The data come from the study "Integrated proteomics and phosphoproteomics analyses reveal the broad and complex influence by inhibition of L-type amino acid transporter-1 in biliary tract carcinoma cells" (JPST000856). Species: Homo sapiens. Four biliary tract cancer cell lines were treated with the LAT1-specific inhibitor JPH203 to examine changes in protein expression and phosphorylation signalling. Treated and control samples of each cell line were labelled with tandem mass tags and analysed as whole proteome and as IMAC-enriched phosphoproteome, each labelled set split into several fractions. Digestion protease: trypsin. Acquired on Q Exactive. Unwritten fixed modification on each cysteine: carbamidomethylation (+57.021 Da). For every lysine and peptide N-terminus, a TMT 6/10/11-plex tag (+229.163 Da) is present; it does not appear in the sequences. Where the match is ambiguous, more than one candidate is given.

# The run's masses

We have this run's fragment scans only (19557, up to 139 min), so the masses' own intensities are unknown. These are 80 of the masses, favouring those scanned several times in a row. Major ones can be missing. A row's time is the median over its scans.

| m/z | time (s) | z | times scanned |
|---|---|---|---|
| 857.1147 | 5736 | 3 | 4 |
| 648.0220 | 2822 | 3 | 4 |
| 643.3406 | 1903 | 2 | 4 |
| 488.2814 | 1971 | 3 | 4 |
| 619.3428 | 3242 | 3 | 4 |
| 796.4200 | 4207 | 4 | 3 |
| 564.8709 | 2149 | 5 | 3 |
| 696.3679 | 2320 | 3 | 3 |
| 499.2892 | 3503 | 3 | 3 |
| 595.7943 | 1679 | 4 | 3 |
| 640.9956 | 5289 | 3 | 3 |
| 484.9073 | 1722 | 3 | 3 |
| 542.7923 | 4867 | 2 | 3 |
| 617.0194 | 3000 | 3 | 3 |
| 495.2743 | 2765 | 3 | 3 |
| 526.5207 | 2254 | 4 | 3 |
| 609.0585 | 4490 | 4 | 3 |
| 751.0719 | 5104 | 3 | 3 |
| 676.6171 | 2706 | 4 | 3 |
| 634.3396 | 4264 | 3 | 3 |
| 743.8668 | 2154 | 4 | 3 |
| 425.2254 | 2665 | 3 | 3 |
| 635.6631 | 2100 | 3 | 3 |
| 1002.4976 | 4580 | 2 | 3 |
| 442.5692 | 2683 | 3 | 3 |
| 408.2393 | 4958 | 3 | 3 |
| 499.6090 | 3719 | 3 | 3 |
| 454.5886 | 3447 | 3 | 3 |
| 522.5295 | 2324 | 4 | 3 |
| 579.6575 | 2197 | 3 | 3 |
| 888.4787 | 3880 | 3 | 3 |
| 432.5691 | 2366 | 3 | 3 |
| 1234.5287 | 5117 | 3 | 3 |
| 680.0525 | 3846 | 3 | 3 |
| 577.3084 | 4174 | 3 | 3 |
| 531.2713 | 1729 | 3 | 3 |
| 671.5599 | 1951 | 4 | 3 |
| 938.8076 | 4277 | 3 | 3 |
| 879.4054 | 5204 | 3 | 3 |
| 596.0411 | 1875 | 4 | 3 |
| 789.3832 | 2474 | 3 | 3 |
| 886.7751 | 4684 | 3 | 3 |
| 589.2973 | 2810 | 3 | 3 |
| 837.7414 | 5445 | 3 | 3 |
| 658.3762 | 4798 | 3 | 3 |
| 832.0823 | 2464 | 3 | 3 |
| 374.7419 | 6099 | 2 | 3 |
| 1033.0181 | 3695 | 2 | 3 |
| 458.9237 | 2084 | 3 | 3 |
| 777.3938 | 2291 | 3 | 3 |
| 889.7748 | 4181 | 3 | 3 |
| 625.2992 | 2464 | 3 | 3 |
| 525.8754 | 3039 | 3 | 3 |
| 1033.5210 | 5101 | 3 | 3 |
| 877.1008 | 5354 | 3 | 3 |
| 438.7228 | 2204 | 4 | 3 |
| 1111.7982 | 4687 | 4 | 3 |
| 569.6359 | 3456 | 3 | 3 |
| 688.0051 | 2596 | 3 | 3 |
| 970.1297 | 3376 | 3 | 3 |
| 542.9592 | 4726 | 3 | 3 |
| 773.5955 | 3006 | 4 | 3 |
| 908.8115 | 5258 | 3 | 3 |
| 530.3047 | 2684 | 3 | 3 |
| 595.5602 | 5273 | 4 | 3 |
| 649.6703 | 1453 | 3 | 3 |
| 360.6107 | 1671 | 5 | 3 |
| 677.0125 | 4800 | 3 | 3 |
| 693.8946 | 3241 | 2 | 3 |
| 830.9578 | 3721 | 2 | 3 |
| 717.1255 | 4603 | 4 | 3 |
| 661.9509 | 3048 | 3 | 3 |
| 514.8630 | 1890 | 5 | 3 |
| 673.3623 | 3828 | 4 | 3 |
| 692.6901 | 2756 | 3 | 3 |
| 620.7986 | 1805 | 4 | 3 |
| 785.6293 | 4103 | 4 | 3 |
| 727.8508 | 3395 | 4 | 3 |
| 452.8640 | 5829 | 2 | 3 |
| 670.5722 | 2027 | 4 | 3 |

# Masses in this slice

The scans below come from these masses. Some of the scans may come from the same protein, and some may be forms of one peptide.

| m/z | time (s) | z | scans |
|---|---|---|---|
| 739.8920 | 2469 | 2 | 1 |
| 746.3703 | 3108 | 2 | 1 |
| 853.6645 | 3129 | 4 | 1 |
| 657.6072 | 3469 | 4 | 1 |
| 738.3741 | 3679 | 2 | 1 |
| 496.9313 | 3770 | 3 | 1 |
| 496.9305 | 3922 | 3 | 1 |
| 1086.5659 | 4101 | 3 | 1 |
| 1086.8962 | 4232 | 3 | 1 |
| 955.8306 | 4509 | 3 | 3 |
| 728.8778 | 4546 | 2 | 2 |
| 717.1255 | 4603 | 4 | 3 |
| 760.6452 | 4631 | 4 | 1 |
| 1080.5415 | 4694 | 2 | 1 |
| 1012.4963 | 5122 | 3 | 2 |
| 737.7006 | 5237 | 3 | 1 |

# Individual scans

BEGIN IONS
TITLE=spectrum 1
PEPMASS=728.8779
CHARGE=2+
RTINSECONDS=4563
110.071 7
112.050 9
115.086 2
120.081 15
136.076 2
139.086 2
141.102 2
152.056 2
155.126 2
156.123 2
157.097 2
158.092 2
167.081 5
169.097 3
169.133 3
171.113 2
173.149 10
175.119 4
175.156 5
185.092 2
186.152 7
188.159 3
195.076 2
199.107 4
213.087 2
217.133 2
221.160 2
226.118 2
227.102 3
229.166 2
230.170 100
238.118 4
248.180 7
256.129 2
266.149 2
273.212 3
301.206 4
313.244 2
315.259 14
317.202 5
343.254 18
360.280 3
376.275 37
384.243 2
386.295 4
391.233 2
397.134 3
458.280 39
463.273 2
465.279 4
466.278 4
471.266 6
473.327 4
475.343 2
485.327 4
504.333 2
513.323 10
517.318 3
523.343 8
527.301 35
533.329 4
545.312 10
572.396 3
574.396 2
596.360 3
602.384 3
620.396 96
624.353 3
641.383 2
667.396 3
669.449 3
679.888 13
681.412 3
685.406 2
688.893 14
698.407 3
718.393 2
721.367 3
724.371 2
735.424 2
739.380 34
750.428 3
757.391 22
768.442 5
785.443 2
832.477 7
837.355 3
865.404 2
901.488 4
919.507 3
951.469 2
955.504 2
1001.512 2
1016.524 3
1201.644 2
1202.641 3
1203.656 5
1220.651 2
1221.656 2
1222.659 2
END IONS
Ranking:
- LDS[Phospho]PDPFK (confidence 99%)
Protein: Epidermal growth factor receptor substrate 15 (EPS15, P42566)
Ions assigned: 120.08 (imm F), 185.09 (internal-PD-CO), 213.09 (internal-PD), 230.17 (cleaved tag), 315.26 (a1), 343.25 (b1), 376.28 (y1), 458.28 (b2), 523.34 (y2), 527.30 (b3-H3PO4), 602.38 (y3-H2O), 620.40 (y3), 624.35 (b4-H3PO4), 679.89 (parent-H3PO4^2), 718.39 (y4-NH3), 735.42 (y4), 739.38 (b5-H3PO4), 832.48 (y5), 837.36 (b5), 901.49 (y6-H3PO4), 1016.52 (y7-H3PO4)

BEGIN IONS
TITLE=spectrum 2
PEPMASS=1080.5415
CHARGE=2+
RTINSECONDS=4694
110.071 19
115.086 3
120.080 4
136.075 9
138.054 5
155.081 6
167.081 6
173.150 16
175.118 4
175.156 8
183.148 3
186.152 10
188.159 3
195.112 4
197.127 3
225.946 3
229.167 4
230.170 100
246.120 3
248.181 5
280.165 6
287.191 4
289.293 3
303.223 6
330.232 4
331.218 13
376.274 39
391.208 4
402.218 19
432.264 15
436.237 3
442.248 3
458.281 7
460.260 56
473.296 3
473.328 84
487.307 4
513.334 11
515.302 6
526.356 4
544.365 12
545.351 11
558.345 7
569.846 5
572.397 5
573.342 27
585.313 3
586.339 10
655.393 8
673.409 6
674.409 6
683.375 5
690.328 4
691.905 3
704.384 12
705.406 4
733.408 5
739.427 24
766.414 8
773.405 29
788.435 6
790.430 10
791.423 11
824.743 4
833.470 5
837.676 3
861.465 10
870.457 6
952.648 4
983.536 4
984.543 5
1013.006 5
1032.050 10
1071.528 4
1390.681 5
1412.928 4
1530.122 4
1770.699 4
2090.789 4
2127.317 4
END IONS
Ranking:
- TEIMS[Phospho]PLYQDEAPK (confidence 90%)
- TEIMSPLY[Phospho]QDEAPK (confidence 10%)
Protein: pre-rRNA 2'-O-ribose RNA methyltransferase FTSJ3 (FTSJ3, Q8IY81)
Ions assigned under the best match: 136.08 (imm Y), 230.17 (cleaved tag), 303.22 (a1), 331.22 (b1), 376.27 (y1), 432.26 (a2), 442.25 (b2-H2O), 460.26 (b2), 473.33 (y2), 526.36 (y3-H2O), 544.37 (y3), 545.35 (a3), 573.34 (b3), 655.39 (y4-H2O), 673.41 (y4), 704.38 (b4), 773.41 (b5-H3PO4), 788.44 (y5), 870.46 (b6-H3PO4), 983.54 (b7-H3PO4), 1071.53 (parent-H2O^2)

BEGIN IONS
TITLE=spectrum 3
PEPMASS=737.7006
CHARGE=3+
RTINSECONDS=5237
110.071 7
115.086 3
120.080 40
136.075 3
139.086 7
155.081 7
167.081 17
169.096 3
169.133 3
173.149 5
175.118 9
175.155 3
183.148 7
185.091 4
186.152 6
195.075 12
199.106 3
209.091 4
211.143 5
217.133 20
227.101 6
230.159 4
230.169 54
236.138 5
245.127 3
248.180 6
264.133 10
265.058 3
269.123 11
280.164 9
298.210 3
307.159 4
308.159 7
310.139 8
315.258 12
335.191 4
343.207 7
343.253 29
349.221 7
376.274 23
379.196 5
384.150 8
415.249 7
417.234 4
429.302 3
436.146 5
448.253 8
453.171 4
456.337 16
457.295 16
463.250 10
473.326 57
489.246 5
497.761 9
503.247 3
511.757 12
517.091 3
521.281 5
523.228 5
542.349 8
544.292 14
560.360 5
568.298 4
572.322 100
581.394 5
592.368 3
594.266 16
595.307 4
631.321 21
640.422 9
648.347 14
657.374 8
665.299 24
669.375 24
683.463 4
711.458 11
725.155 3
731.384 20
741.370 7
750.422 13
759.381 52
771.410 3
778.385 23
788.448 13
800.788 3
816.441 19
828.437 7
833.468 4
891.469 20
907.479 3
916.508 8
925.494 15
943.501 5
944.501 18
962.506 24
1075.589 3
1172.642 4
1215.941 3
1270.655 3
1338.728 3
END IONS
Ranking:
- LNDPFQPFPGNDS[Phospho]PK (confidence 99%)
Protein: Epidermal growth factor receptor substrate 15 (EPS15, P42566)
Ions assigned: 120.08 (imm F), 230.17 (cleaved tag), 269.12 (internal-PGN), 315.26 (a1), 343.25 (b1), 376.27 (y1), 384.15 (internal-PGND), 429.30 (a2), 457.30 (b2), 463.25 (y7-H3PO4^2), 473.33 (y2), 542.35 (y3-H3PO4), 572.32 (b3), 657.37 (y4-H3PO4), 669.38 (b4), 771.41 (y5-H3PO4), 788.45 (a5), 816.44 (b5), 828.44 (y6-H3PO4), 916.51 (a6), 925.49 (y7-H3PO4), 944.50 (b6)

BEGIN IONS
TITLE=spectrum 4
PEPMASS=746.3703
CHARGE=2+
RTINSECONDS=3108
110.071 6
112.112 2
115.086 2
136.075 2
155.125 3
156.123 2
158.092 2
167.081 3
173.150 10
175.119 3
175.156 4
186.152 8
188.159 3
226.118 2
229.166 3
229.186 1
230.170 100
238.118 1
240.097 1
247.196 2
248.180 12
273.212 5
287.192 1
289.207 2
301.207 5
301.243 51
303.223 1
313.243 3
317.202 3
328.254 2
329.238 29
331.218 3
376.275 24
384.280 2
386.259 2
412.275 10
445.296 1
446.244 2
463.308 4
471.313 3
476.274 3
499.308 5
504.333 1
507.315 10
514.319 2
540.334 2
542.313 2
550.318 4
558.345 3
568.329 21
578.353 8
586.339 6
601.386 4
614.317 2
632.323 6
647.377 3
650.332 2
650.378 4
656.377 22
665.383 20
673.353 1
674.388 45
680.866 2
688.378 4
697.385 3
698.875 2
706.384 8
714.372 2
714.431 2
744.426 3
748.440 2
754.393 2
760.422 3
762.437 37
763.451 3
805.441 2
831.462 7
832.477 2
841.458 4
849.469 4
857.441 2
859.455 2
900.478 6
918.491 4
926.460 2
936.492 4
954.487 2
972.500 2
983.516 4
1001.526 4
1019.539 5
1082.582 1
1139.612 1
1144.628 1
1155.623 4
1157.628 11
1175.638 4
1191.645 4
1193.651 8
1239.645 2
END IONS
Ranking:
- VM[Oxidation]S[Phospho]SPSAMK (confidence 80%)
- VM[Oxidation]SS[Phospho]PSAMK (confidence 20%)
Protein: BRCA1-associated RING domain protein 1 (BARD1, Q99728)
Ions assigned under the best match: 230.17 (cleaved tag), 301.24 (a1), 329.24 (b1), 376.28 (y1), 412.28 (b2-CH4SO), 476.27 (b2), 507.32 (y2), 578.35 (y3), 632.32 (b4-H3PO4), 647.38 (y4-H2O), 665.38 (y4), 697.39 (parent-H3PO4^2), 714.37 (parent-CH4SO^2), 744.43 (y5-H2O), 762.44 (y5), 831.46 (y6-H2O), 849.47 (y6), 918.49 (y7-H3PO4)

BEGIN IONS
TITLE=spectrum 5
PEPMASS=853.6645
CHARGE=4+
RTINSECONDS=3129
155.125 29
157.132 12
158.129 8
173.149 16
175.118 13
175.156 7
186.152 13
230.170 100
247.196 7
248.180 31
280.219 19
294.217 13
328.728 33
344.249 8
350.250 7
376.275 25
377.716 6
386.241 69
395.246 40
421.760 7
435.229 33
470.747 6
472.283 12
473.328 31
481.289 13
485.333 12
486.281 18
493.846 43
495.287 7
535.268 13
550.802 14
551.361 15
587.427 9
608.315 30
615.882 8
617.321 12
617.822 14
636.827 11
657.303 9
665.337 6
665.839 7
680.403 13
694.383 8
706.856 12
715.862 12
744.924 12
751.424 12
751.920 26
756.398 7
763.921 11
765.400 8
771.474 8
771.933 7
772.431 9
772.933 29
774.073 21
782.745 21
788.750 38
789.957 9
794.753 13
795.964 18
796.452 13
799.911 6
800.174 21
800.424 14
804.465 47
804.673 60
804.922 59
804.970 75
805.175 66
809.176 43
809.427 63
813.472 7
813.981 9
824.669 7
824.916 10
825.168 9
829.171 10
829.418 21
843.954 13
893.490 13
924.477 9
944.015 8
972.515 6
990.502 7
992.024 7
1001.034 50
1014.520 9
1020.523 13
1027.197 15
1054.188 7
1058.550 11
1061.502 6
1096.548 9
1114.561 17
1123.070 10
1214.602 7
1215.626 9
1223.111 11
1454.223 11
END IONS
Ranking: unassigned

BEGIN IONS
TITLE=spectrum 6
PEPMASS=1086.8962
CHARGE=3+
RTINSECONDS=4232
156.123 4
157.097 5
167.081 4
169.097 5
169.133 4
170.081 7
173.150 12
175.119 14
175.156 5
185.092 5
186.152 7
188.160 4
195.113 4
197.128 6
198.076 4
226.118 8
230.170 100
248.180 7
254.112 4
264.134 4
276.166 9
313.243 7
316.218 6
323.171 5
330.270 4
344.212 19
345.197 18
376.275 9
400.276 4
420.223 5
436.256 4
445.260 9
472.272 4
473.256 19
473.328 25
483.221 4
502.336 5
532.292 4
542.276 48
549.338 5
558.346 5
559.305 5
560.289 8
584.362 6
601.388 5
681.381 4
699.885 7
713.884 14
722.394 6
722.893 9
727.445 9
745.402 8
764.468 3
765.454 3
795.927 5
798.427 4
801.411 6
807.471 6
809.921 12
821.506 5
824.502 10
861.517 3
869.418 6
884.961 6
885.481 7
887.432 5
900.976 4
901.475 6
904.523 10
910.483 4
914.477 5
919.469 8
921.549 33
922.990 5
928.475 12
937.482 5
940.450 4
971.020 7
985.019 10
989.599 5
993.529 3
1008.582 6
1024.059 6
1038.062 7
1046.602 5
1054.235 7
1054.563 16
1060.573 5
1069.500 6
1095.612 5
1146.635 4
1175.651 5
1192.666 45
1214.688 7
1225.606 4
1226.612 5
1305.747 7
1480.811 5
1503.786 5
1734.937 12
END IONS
Ranking:
- N[Deamidated]QS[Phospho]PTEAEKPASSSLPSSPPPQLLTR (confidence 80%)
- NQ[Deamidated]S[Phospho]PTEAEKPASSSLPSSPPPQLLTR (confidence 10%)
Protein: Nuclear pore complex protein Nup88 (NUP88, Q99567)
Ions assigned under the best match: 175.12 (y1), 230.17 (cleaved tag), 276.17 (y2), 323.17 (internal-PPQ), 345.20 (b1), 420.22 (internal-PPPQ), 436.26 (internal-PPQL), 445.26 (a2), 473.26 (b2), 502.34 (y4), 542.28 (b3-H3PO4), 549.34 (internal-PPQLL), 558.35 (internal-AEK), 584.36 (internal-EKP), 713.88 (b9-H3PO4^2), 727.45 (y6), 807.47 (y7-NH3), 824.50 (y7), 869.42 (b6-H3PO4), 884.96 (b13-H3PO4^2), 885.48 (internal-PTEAEK), 904.52 (y8-NH3), 921.55 (y8), 928.48 (b14-H3PO4^2), 940.45 (b7-H3PO4), 985.02 (b15-H3PO4^2), 1008.58 (y9), 1046.60 (y18^2), 1054.24 (parent-H3PO4^3), 1054.56 (parent-H3PO4^3 13C), 1069.50 (b8-H3PO4), 1095.61 (y10), 1146.64 (y20^2), 1175.65 (y11-NH3), 1192.67 (y11), 1305.75 (y12), 1734.94 (y17)

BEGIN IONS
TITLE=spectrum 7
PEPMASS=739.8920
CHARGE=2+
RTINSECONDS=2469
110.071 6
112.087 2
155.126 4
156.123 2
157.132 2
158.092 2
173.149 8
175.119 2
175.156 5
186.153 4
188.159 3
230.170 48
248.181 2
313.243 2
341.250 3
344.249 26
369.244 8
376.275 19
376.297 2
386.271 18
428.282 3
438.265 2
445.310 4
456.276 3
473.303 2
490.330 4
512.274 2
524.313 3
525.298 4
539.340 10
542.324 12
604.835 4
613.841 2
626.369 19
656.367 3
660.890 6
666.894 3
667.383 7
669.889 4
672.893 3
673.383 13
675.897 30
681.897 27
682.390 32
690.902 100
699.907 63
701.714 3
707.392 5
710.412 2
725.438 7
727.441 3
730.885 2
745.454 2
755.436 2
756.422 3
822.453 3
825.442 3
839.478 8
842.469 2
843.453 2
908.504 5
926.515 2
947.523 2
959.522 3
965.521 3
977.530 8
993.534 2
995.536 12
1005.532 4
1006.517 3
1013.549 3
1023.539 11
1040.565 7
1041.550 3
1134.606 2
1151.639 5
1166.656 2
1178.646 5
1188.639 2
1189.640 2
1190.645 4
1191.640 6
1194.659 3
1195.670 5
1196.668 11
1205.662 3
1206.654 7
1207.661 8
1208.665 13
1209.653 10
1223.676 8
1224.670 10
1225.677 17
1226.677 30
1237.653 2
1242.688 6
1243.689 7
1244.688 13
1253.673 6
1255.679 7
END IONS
Ranking:
- RSS[Phospho]NVSYK (confidence 98%)
Protein: Cation-independent mannose-6-phosphate receptor (IGF2R, P11717)
Ions assigned: 112.09 (imm R-NH3), 230.17 (cleaved tag), 376.28 (y1), 386.27 (b1), 445.31 (a2), 456.28 (b2-NH3), 473.30 (b2), 539.34 (y2), 542.32 (b3-H3PO4), 626.37 (y3), 656.37 (b4-H3PO4), 690.90 (parent-H3PO4^2), 725.44 (y4), 730.89 (parent-H2O^2), 755.44 (b5-H3PO4), 822.45 (y5-NH3), 839.48 (y5), 842.47 (b6-H3PO4), 908.50 (y6-H3PO4), 995.54 (y7-H3PO4), 1005.53 (b7-H3PO4)

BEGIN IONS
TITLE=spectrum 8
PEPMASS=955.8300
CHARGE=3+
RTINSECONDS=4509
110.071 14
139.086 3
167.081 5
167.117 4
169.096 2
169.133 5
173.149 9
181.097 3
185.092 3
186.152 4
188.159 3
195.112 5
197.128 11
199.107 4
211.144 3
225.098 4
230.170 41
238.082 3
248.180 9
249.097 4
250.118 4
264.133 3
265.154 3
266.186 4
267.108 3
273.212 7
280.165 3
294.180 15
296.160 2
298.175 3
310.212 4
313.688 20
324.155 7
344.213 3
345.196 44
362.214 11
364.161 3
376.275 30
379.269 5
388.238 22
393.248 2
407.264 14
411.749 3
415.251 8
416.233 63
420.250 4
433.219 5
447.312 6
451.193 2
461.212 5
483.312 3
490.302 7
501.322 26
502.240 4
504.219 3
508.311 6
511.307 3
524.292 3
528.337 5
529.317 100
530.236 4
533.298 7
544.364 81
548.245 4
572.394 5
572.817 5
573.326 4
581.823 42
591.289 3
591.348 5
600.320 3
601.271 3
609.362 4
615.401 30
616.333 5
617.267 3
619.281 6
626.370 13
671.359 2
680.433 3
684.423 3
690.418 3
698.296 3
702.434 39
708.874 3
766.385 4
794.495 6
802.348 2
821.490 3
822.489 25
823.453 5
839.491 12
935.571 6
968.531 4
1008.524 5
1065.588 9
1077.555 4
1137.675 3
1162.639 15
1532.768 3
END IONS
Ranking: none found

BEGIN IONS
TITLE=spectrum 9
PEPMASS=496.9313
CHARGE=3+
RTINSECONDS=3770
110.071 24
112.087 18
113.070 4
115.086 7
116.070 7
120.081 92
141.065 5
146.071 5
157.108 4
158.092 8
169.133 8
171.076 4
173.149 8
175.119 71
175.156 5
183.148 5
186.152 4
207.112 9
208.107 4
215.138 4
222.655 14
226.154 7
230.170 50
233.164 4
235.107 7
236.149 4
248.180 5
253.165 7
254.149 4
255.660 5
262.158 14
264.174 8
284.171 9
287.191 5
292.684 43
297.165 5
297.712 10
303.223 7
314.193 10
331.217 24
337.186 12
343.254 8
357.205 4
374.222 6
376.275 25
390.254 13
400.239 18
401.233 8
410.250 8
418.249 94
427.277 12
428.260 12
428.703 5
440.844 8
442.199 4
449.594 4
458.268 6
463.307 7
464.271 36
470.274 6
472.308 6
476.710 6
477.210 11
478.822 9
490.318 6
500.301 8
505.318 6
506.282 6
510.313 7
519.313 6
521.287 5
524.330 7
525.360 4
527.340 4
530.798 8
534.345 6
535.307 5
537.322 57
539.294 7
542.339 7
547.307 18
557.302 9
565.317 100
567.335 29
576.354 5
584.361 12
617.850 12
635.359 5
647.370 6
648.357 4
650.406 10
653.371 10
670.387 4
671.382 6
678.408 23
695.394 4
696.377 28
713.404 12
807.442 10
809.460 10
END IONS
Ranking:
- TSFLEGT[Phospho]LRR (confidence 99%)
Protein: Unconventional myosin-X (MYO10, Q9HD67)
Ions assigned: 112.09 (imm R-NH3), 120.08 (imm F), 157.11 (y1-H2O), 158.09 (y1-NH3), 175.12 (y1), 207.11 (internal-SF-CO), 222.66 (y3^2), 230.17 (cleaved tag), 235.11 (internal-SF), 264.17 (y4-H3PO4^2), 292.68 (y5-H3PO4^2), 303.22 (a1), 314.19 (y2-NH3), 331.22 (b1), 357.21 (y6-H3PO4^2), 390.25 (a2), 400.24 (b2-H2O), 418.25 (b2), 427.28 (y3-NH3), 464.27 (parent-H3PO4^3), 527.34 (y4-H3PO4), 530.80 (y9-H3PO4^2), 537.32 (a3), 547.31 (b3-H2O), 565.32 (b3), 584.36 (y5-H3PO4), 713.40 (y6-H3PO4), 807.44 (b5)

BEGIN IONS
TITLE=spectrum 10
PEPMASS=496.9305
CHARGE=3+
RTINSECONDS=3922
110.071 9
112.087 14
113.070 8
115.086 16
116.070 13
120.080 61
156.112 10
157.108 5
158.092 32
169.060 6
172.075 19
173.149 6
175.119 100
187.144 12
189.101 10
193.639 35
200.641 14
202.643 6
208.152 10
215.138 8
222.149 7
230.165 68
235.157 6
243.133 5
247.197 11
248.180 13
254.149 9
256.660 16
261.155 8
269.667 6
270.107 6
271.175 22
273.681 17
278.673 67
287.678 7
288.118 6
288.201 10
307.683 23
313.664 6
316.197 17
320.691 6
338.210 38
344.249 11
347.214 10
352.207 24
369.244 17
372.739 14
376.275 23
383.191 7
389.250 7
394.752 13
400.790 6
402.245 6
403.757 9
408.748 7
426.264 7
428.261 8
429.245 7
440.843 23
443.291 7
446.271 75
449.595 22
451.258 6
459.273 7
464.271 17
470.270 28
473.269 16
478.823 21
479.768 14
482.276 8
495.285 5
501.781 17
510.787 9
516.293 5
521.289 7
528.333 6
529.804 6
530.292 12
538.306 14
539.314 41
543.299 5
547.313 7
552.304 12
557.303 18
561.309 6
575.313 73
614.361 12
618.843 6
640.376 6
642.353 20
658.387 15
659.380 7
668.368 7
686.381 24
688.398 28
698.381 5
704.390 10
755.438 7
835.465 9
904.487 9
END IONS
Ranking:
- RTS[Phospho]FLEGTLR (confidence 75%)
- RT[Phospho]SFLEGTLR (confidence 20%)
Protein: Unconventional myosin-X (MYO10, Q9HD67)
Ions assigned under the best match: 112.09 (imm R-NH3), 120.08 (imm F), 157.11 (y1-H2O), 158.09 (y1-NH3), 175.12 (y1), 187.14 (internal-TL-CO), 193.64 (b1^2), 215.14 (internal-TL), 235.16 (b2-H2O^2), 243.13 (internal-LE), 270.11 (internal-EGT-H2O), 271.18 (y2-NH3), 278.67 (b3-H3PO4^2), 288.12 (internal-EGT), 288.20 (y2), 352.21 (b4-H3PO4^2), 389.25 (y3), 408.75 (b5-H3PO4^2), 428.26 (y4-H2O), 429.25 (y4-NH3), 446.27 (y4), 464.27 (parent-H3PO4^3), 473.27 (b6-H3PO4^2), 501.78 (b7-H3PO4^2), 552.30 (b8-H3PO4^2), 557.30 (y5-H2O), 575.31 (y5), 688.40 (y6), 835.47 (y7), 904.49 (y8-H3PO4)

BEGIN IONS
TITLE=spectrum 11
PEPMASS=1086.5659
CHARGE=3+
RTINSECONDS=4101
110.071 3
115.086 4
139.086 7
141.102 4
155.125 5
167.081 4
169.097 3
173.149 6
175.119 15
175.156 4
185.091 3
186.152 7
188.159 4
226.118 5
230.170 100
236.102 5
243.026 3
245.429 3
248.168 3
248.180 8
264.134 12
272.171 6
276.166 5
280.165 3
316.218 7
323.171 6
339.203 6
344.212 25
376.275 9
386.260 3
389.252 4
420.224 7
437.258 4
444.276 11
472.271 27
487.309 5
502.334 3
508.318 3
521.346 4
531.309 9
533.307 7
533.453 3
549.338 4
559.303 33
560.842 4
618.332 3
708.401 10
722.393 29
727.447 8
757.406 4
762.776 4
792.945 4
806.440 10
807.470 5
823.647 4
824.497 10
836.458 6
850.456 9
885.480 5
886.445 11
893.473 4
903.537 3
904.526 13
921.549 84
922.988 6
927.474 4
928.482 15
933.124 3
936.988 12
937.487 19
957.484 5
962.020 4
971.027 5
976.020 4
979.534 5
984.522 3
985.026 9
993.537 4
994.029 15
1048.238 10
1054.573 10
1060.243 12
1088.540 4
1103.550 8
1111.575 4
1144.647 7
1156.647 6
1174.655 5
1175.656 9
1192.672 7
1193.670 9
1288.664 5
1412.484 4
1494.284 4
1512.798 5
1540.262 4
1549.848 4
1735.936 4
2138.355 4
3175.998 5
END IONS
Ranking:
- NQSPTEAEKPASSSLPSS[Phospho]PPPQLLTR (confidence 85%)
- NQSPTEAEKPASSS[Phospho]LPSSPPPQLLTR (confidence 5%)
Protein: Nuclear pore complex protein Nup88 (NUP88, Q99567)
Ions assigned under the best match: 141.10 (internal-PA-CO), 167.08 (internal-SP-H2O), 169.10 (internal-PA), 175.12 (y1), 185.09 (internal-SP), 226.12 (internal-PQ), 230.17 (cleaved tag), 276.17 (y2), 316.22 (a1), 323.17 (internal-PPQ), 339.20 (internal-PQL), 344.21 (b1), 389.25 (y3), 420.22 (internal-PPPQ), 444.28 (a2), 472.27 (b2), 487.31 (internal-EK), 502.33 (y4), 531.31 (a3), 533.31 (internal-PPPQL), 549.34 (internal-PPQLL), 559.30 (b3), 722.39 (b9^2), 727.45 (y6), 757.41 (b5), 806.44 (b11^2), 807.47 (y7-NH3), 824.50 (y7), 886.45 (b6), 893.47 (b13^2), 903.54 (y8-H2O), 904.53 (y8-NH3), 921.55 (y8), 928.48 (b14-NH3^2), 936.99 (b14^2), 937.49 (b14^2 13C), 957.48 (b7), 984.52 (b15-H2O^2), 985.03 (b15-NH3^2), 993.54 (b15^2), 1088.54 (y9), 1174.66 (y11-H3PO4)

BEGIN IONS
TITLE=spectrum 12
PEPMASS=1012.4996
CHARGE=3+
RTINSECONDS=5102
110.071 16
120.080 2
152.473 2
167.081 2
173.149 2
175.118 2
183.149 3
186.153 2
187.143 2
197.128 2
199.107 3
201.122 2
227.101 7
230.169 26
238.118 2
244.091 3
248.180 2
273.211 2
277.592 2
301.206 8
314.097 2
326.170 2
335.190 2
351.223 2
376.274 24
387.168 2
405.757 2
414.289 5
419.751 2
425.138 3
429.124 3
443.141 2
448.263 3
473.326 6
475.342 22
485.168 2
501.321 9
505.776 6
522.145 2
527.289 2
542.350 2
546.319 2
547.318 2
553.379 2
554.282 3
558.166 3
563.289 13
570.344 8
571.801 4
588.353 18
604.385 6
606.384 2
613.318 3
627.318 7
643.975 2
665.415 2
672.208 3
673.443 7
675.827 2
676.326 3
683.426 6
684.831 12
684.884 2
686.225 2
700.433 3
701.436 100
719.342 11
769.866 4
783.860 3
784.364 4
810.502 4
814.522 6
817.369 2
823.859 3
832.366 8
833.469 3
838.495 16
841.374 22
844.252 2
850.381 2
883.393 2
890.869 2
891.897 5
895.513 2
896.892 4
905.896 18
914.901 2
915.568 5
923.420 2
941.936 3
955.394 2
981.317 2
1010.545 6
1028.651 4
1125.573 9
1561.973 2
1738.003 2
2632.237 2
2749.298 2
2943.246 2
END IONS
Ranking:
- ALSSLHGDDQDS[Phospho]EDEVLTIPEVK (confidence 99%)
Protein: Cation-independent mannose-6-phosphate receptor (IGF2R, P11717)
Ions assigned: 110.07 (imm H), 199.11 (internal-PE-CO), 201.12 (internal-LS), 227.10 (internal-PE), 230.17 (cleaved tag), 244.09 (internal-DQ), 273.21 (a1), 301.21 (b1), 326.17 (internal-PEV), 351.22 (y4^2), 376.27 (y1), 414.29 (b2), 419.75 (b6^2), 425.14 (internal-HGDD), 448.26 (b7^2), 473.33 (a3), 475.34 (y2), 501.32 (b3), 505.78 (b8^2), 554.28 (b9-H2O^2), 563.29 (b9^2), 570.34 (b4-H2O), 588.35 (b4), 604.39 (y3), 627.32 (b10^2), 673.44 (a5), 675.83 (b11-H2O^2), 676.33 (b11-H2O^2 13C), 683.43 (b5-H2O), 684.83 (b11^2), 701.44 (b5), 719.34 (b12-H3PO4^2), 783.86 (b13-H3PO4^2), 784.36 (b13-H3PO4^2 13C), 810.50 (a6), 814.52 (y5), 838.50 (b6), 841.37 (b14-H3PO4^2), 895.51 (b7), 905.90 (b15-H3PO4^2), 915.57 (y6), 1010.55 (b8), 1028.65 (y7), 1125.57 (b9)

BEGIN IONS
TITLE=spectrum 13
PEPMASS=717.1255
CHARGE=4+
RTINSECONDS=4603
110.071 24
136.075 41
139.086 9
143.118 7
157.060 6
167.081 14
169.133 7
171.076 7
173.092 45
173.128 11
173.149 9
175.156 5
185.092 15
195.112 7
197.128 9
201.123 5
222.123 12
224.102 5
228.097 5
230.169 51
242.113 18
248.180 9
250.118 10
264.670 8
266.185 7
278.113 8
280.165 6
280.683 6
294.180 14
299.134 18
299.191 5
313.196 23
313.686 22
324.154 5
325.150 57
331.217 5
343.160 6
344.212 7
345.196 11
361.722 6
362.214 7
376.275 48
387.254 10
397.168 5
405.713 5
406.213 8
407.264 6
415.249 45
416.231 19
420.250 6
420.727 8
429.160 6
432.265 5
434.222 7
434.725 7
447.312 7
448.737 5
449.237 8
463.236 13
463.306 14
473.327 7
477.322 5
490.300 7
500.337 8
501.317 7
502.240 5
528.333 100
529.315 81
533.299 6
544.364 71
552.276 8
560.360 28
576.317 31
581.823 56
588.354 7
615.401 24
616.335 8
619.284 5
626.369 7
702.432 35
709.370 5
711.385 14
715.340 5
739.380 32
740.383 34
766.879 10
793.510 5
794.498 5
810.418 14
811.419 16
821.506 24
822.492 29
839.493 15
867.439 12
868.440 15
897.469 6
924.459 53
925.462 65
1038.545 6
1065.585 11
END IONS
Ranking: no reliable match

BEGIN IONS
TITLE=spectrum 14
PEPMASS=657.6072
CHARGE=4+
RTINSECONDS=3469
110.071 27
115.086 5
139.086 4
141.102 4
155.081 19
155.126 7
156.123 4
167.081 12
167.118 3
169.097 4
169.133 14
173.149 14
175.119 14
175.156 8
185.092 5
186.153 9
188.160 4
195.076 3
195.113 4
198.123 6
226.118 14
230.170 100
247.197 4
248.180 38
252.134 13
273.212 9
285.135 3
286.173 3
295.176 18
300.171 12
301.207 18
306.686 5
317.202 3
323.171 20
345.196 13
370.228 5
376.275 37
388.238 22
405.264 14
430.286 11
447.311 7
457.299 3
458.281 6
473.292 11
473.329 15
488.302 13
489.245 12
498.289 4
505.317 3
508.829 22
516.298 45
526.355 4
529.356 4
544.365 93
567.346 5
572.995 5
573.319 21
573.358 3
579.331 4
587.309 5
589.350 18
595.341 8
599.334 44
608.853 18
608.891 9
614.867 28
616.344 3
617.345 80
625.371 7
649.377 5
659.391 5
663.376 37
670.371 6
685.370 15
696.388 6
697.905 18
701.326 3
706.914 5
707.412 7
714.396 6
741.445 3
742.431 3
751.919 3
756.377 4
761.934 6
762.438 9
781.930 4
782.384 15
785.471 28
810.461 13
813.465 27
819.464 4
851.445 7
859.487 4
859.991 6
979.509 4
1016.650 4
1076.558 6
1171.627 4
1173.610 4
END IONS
Ranking:
- ASQTPVPPGAPS[Phospho]PDKDPAK (confidence 99%)
Protein: Zinc finger homeobox protein 3 (ZFHX3, Q15911)
Ions assigned: 141.10 (internal-AP-CO), 155.08 (internal-PG), 167.12 (internal-PP-CO), 169.10 (internal-AP), 195.11 (internal-PP), 226.12 (internal-PGA), 230.17 (cleaved tag), 252.13 (internal-PPG), 273.21 (a1), 301.21 (b1), 323.17 (internal-PPGA), 370.23 (b2-H2O), 376.28 (y1), 388.24 (b2), 430.29 (y2-NH3), 447.31 (y2), 473.29 (internal-DK), 488.30 (a3), 498.29 (b3-H2O), 508.83 (y5^2), 516.30 (b3), 526.36 (y3-H2O), 544.37 (y3), 589.35 (a4), 599.33 (b4-H2O), 614.87 (y7^2), 617.35 (b4), 649.38 (y8-H3PO4^2), 659.39 (y4), 685.37 (internal-PDKD), 696.39 (b5-H2O), 697.91 (y9-H3PO4^2), 714.40 (b5), 761.93 (y11-H3PO4^2), 762.44 (y11-H3PO4^2 13C), 785.47 (a6), 810.46 (y12-H3PO4^2), 813.47 (b6), 1016.65 (y5)

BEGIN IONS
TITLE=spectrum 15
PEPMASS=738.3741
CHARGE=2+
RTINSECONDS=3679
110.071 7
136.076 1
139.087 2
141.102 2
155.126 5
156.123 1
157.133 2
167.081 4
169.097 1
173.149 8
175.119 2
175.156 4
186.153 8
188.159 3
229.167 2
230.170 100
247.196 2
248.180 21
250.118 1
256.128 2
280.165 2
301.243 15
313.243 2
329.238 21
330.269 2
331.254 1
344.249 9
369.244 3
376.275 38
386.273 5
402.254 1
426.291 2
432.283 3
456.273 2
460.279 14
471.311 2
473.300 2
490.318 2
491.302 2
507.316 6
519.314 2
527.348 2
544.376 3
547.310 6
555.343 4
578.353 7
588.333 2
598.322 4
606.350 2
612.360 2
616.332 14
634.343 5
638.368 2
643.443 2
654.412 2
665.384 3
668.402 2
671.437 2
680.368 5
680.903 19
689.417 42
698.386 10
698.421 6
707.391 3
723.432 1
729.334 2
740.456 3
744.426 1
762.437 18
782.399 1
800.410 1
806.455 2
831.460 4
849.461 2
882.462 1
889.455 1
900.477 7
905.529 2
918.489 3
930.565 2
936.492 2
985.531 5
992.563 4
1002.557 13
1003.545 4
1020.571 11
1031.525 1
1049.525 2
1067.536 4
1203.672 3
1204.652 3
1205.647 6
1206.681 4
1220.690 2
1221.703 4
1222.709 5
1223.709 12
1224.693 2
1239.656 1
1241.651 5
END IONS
Ranking:
- VMSS[Phospho]PSAMK (confidence 98%)
Protein: BRCA1-associated RING domain protein 1 (BARD1, Q99728)
Ions assigned: 230.17 (cleaved tag), 256.13 (internal-PSA), 301.24 (a1), 329.24 (b1), 376.28 (y1), 432.28 (a2), 460.28 (b2), 507.32 (y2), 519.31 (a3), 547.31 (b3), 578.35 (y3), 616.33 (b4-H3PO4), 665.38 (y4), 744.43 (y5-H2O), 762.44 (y5), 800.41 (b6-H3PO4), 831.46 (y6-H3PO4), 918.49 (y7-H3PO4), 1049.53 (y8-H3PO4)

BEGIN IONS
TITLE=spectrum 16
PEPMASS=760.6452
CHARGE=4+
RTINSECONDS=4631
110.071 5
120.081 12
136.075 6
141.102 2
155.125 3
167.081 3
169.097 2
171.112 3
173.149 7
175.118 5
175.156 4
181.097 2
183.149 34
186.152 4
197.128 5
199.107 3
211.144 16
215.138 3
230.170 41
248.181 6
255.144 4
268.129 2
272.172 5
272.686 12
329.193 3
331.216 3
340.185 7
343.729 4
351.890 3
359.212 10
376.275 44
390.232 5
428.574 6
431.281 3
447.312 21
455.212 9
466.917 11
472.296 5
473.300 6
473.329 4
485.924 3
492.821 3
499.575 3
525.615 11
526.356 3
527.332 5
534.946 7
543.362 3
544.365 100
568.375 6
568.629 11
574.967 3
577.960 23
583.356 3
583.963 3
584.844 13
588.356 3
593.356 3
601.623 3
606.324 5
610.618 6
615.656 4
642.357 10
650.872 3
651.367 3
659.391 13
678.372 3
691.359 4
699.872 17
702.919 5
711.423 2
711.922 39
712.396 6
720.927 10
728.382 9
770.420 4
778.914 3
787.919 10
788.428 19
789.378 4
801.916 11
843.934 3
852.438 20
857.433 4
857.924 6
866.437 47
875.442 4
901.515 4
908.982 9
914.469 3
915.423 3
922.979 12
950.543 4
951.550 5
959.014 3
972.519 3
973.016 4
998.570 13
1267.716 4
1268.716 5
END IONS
Ranking:
- SRGPKS[Phospho]DDDGFEIVPIEDPAK (confidence 98%)
Protein: pre-rRNA 2'-O-ribose RNA methyltransferase FTSJ3 (FTSJ3, Q8IY81)
Ions assigned: 120.08 (imm F), 141.10 (internal-PA-CO), 169.10 (internal-PA), 183.15 (internal-PI-CO), 197.13 (internal-VP), 211.14 (internal-PI), 230.17 (cleaved tag), 272.69 (y3^2), 340.19 (internal-PIE), 376.28 (y1), 447.31 (y2), 455.21 (internal-PIED), 473.30 (b2), 492.82 (b5^2), 499.58 (b9^3), 526.36 (y3-H2O), 544.37 (y3), 584.84 (b7-H3PO4^2), 610.62 (b12^3), 659.39 (y4), 699.87 (b9-H3PO4^2), 728.38 (b10-H3PO4^2), 770.42 (y5-H2O), 788.43 (y5), 801.92 (b11-H3PO4^2), 866.44 (b12-H3PO4^2), 901.52 (y6), 915.42 (b12^2), 922.98 (b13-H3PO4^2), 972.52 (b14-H3PO4^2), 973.02 (b14-H3PO4^2 13C), 998.57 (y7)

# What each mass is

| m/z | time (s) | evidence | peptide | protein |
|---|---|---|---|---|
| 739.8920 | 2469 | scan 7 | RSS[Phospho]NVSYK | IGF2R |
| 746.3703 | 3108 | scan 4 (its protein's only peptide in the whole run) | VM[Oxidation]S[Phospho]SPSAMK (site uncertain) | BARD1 (rests on one peptide) |
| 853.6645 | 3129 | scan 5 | no label | - |
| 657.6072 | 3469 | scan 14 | ASQTPVPPGAPS[Phospho]PDKDPAK | ZFHX3 |
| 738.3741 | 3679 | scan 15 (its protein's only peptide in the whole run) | VMSS[Phospho]PSAMK | BARD1 (rests on one peptide) |
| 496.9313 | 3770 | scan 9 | TSFLEGT[Phospho]LRR | MYO10 |
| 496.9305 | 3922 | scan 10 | RTS[Phospho]FLEGTLR (site uncertain) | MYO10 |
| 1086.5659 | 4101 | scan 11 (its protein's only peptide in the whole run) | NQSPTEAEKPASSSLPSS[Phospho]PPPQLLTR (site uncertain) | NUP88 (rests on one peptide) |
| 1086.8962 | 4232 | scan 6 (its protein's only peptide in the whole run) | N[Deamidated]QS[Phospho]PTEAEKPASSSLPSSPPPQLLTR (uncertain) | NUP88 (rests on one peptide) |
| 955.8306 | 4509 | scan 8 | no label | - |
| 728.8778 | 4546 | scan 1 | LDS[Phospho]PDPFK | EPS15 |
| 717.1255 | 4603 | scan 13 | no label | - |
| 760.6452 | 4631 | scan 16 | SRGPKS[Phospho]DDDGFEIVPIEDPAK | FTSJ3 |
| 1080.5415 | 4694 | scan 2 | TEIMS[Phospho]PLYQDEAPK (site uncertain) | FTSJ3 |
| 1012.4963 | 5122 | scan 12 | ALSSLHGDDQDS[Phospho]EDEVLTIPEVK | IGF2R |
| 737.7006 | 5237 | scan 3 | LNDPFQPFPGNDS[Phospho]PK | EPS15 |

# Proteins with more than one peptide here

- Scans 1 and 3: 2 peptides of Epidermal growth factor receptor substrate 15 (EPS15, P42566). These scans cover residues 794-816 of its 896 residues.
- Scans 2 and 16: 2 peptides of pre-rRNA 2'-O-ribose RNA methyltransferase FTSJ3 (FTSJ3, Q8IY81). These scans cover residues 580-593 and 639-659 of its 847 residues.
- Scans 7 and 12: 2 peptides of Cation-independent mannose-6-phosphate receptor (IGF2R, P11717). These scans cover residues 2345-2352 and 2398-2420 of its 2491 residues.
- Scans 9 and 10: 2 peptides of Unconventional myosin-X (MYO10, Q9HD67). These scans cover residues 1881-1891 of its 2058 residues.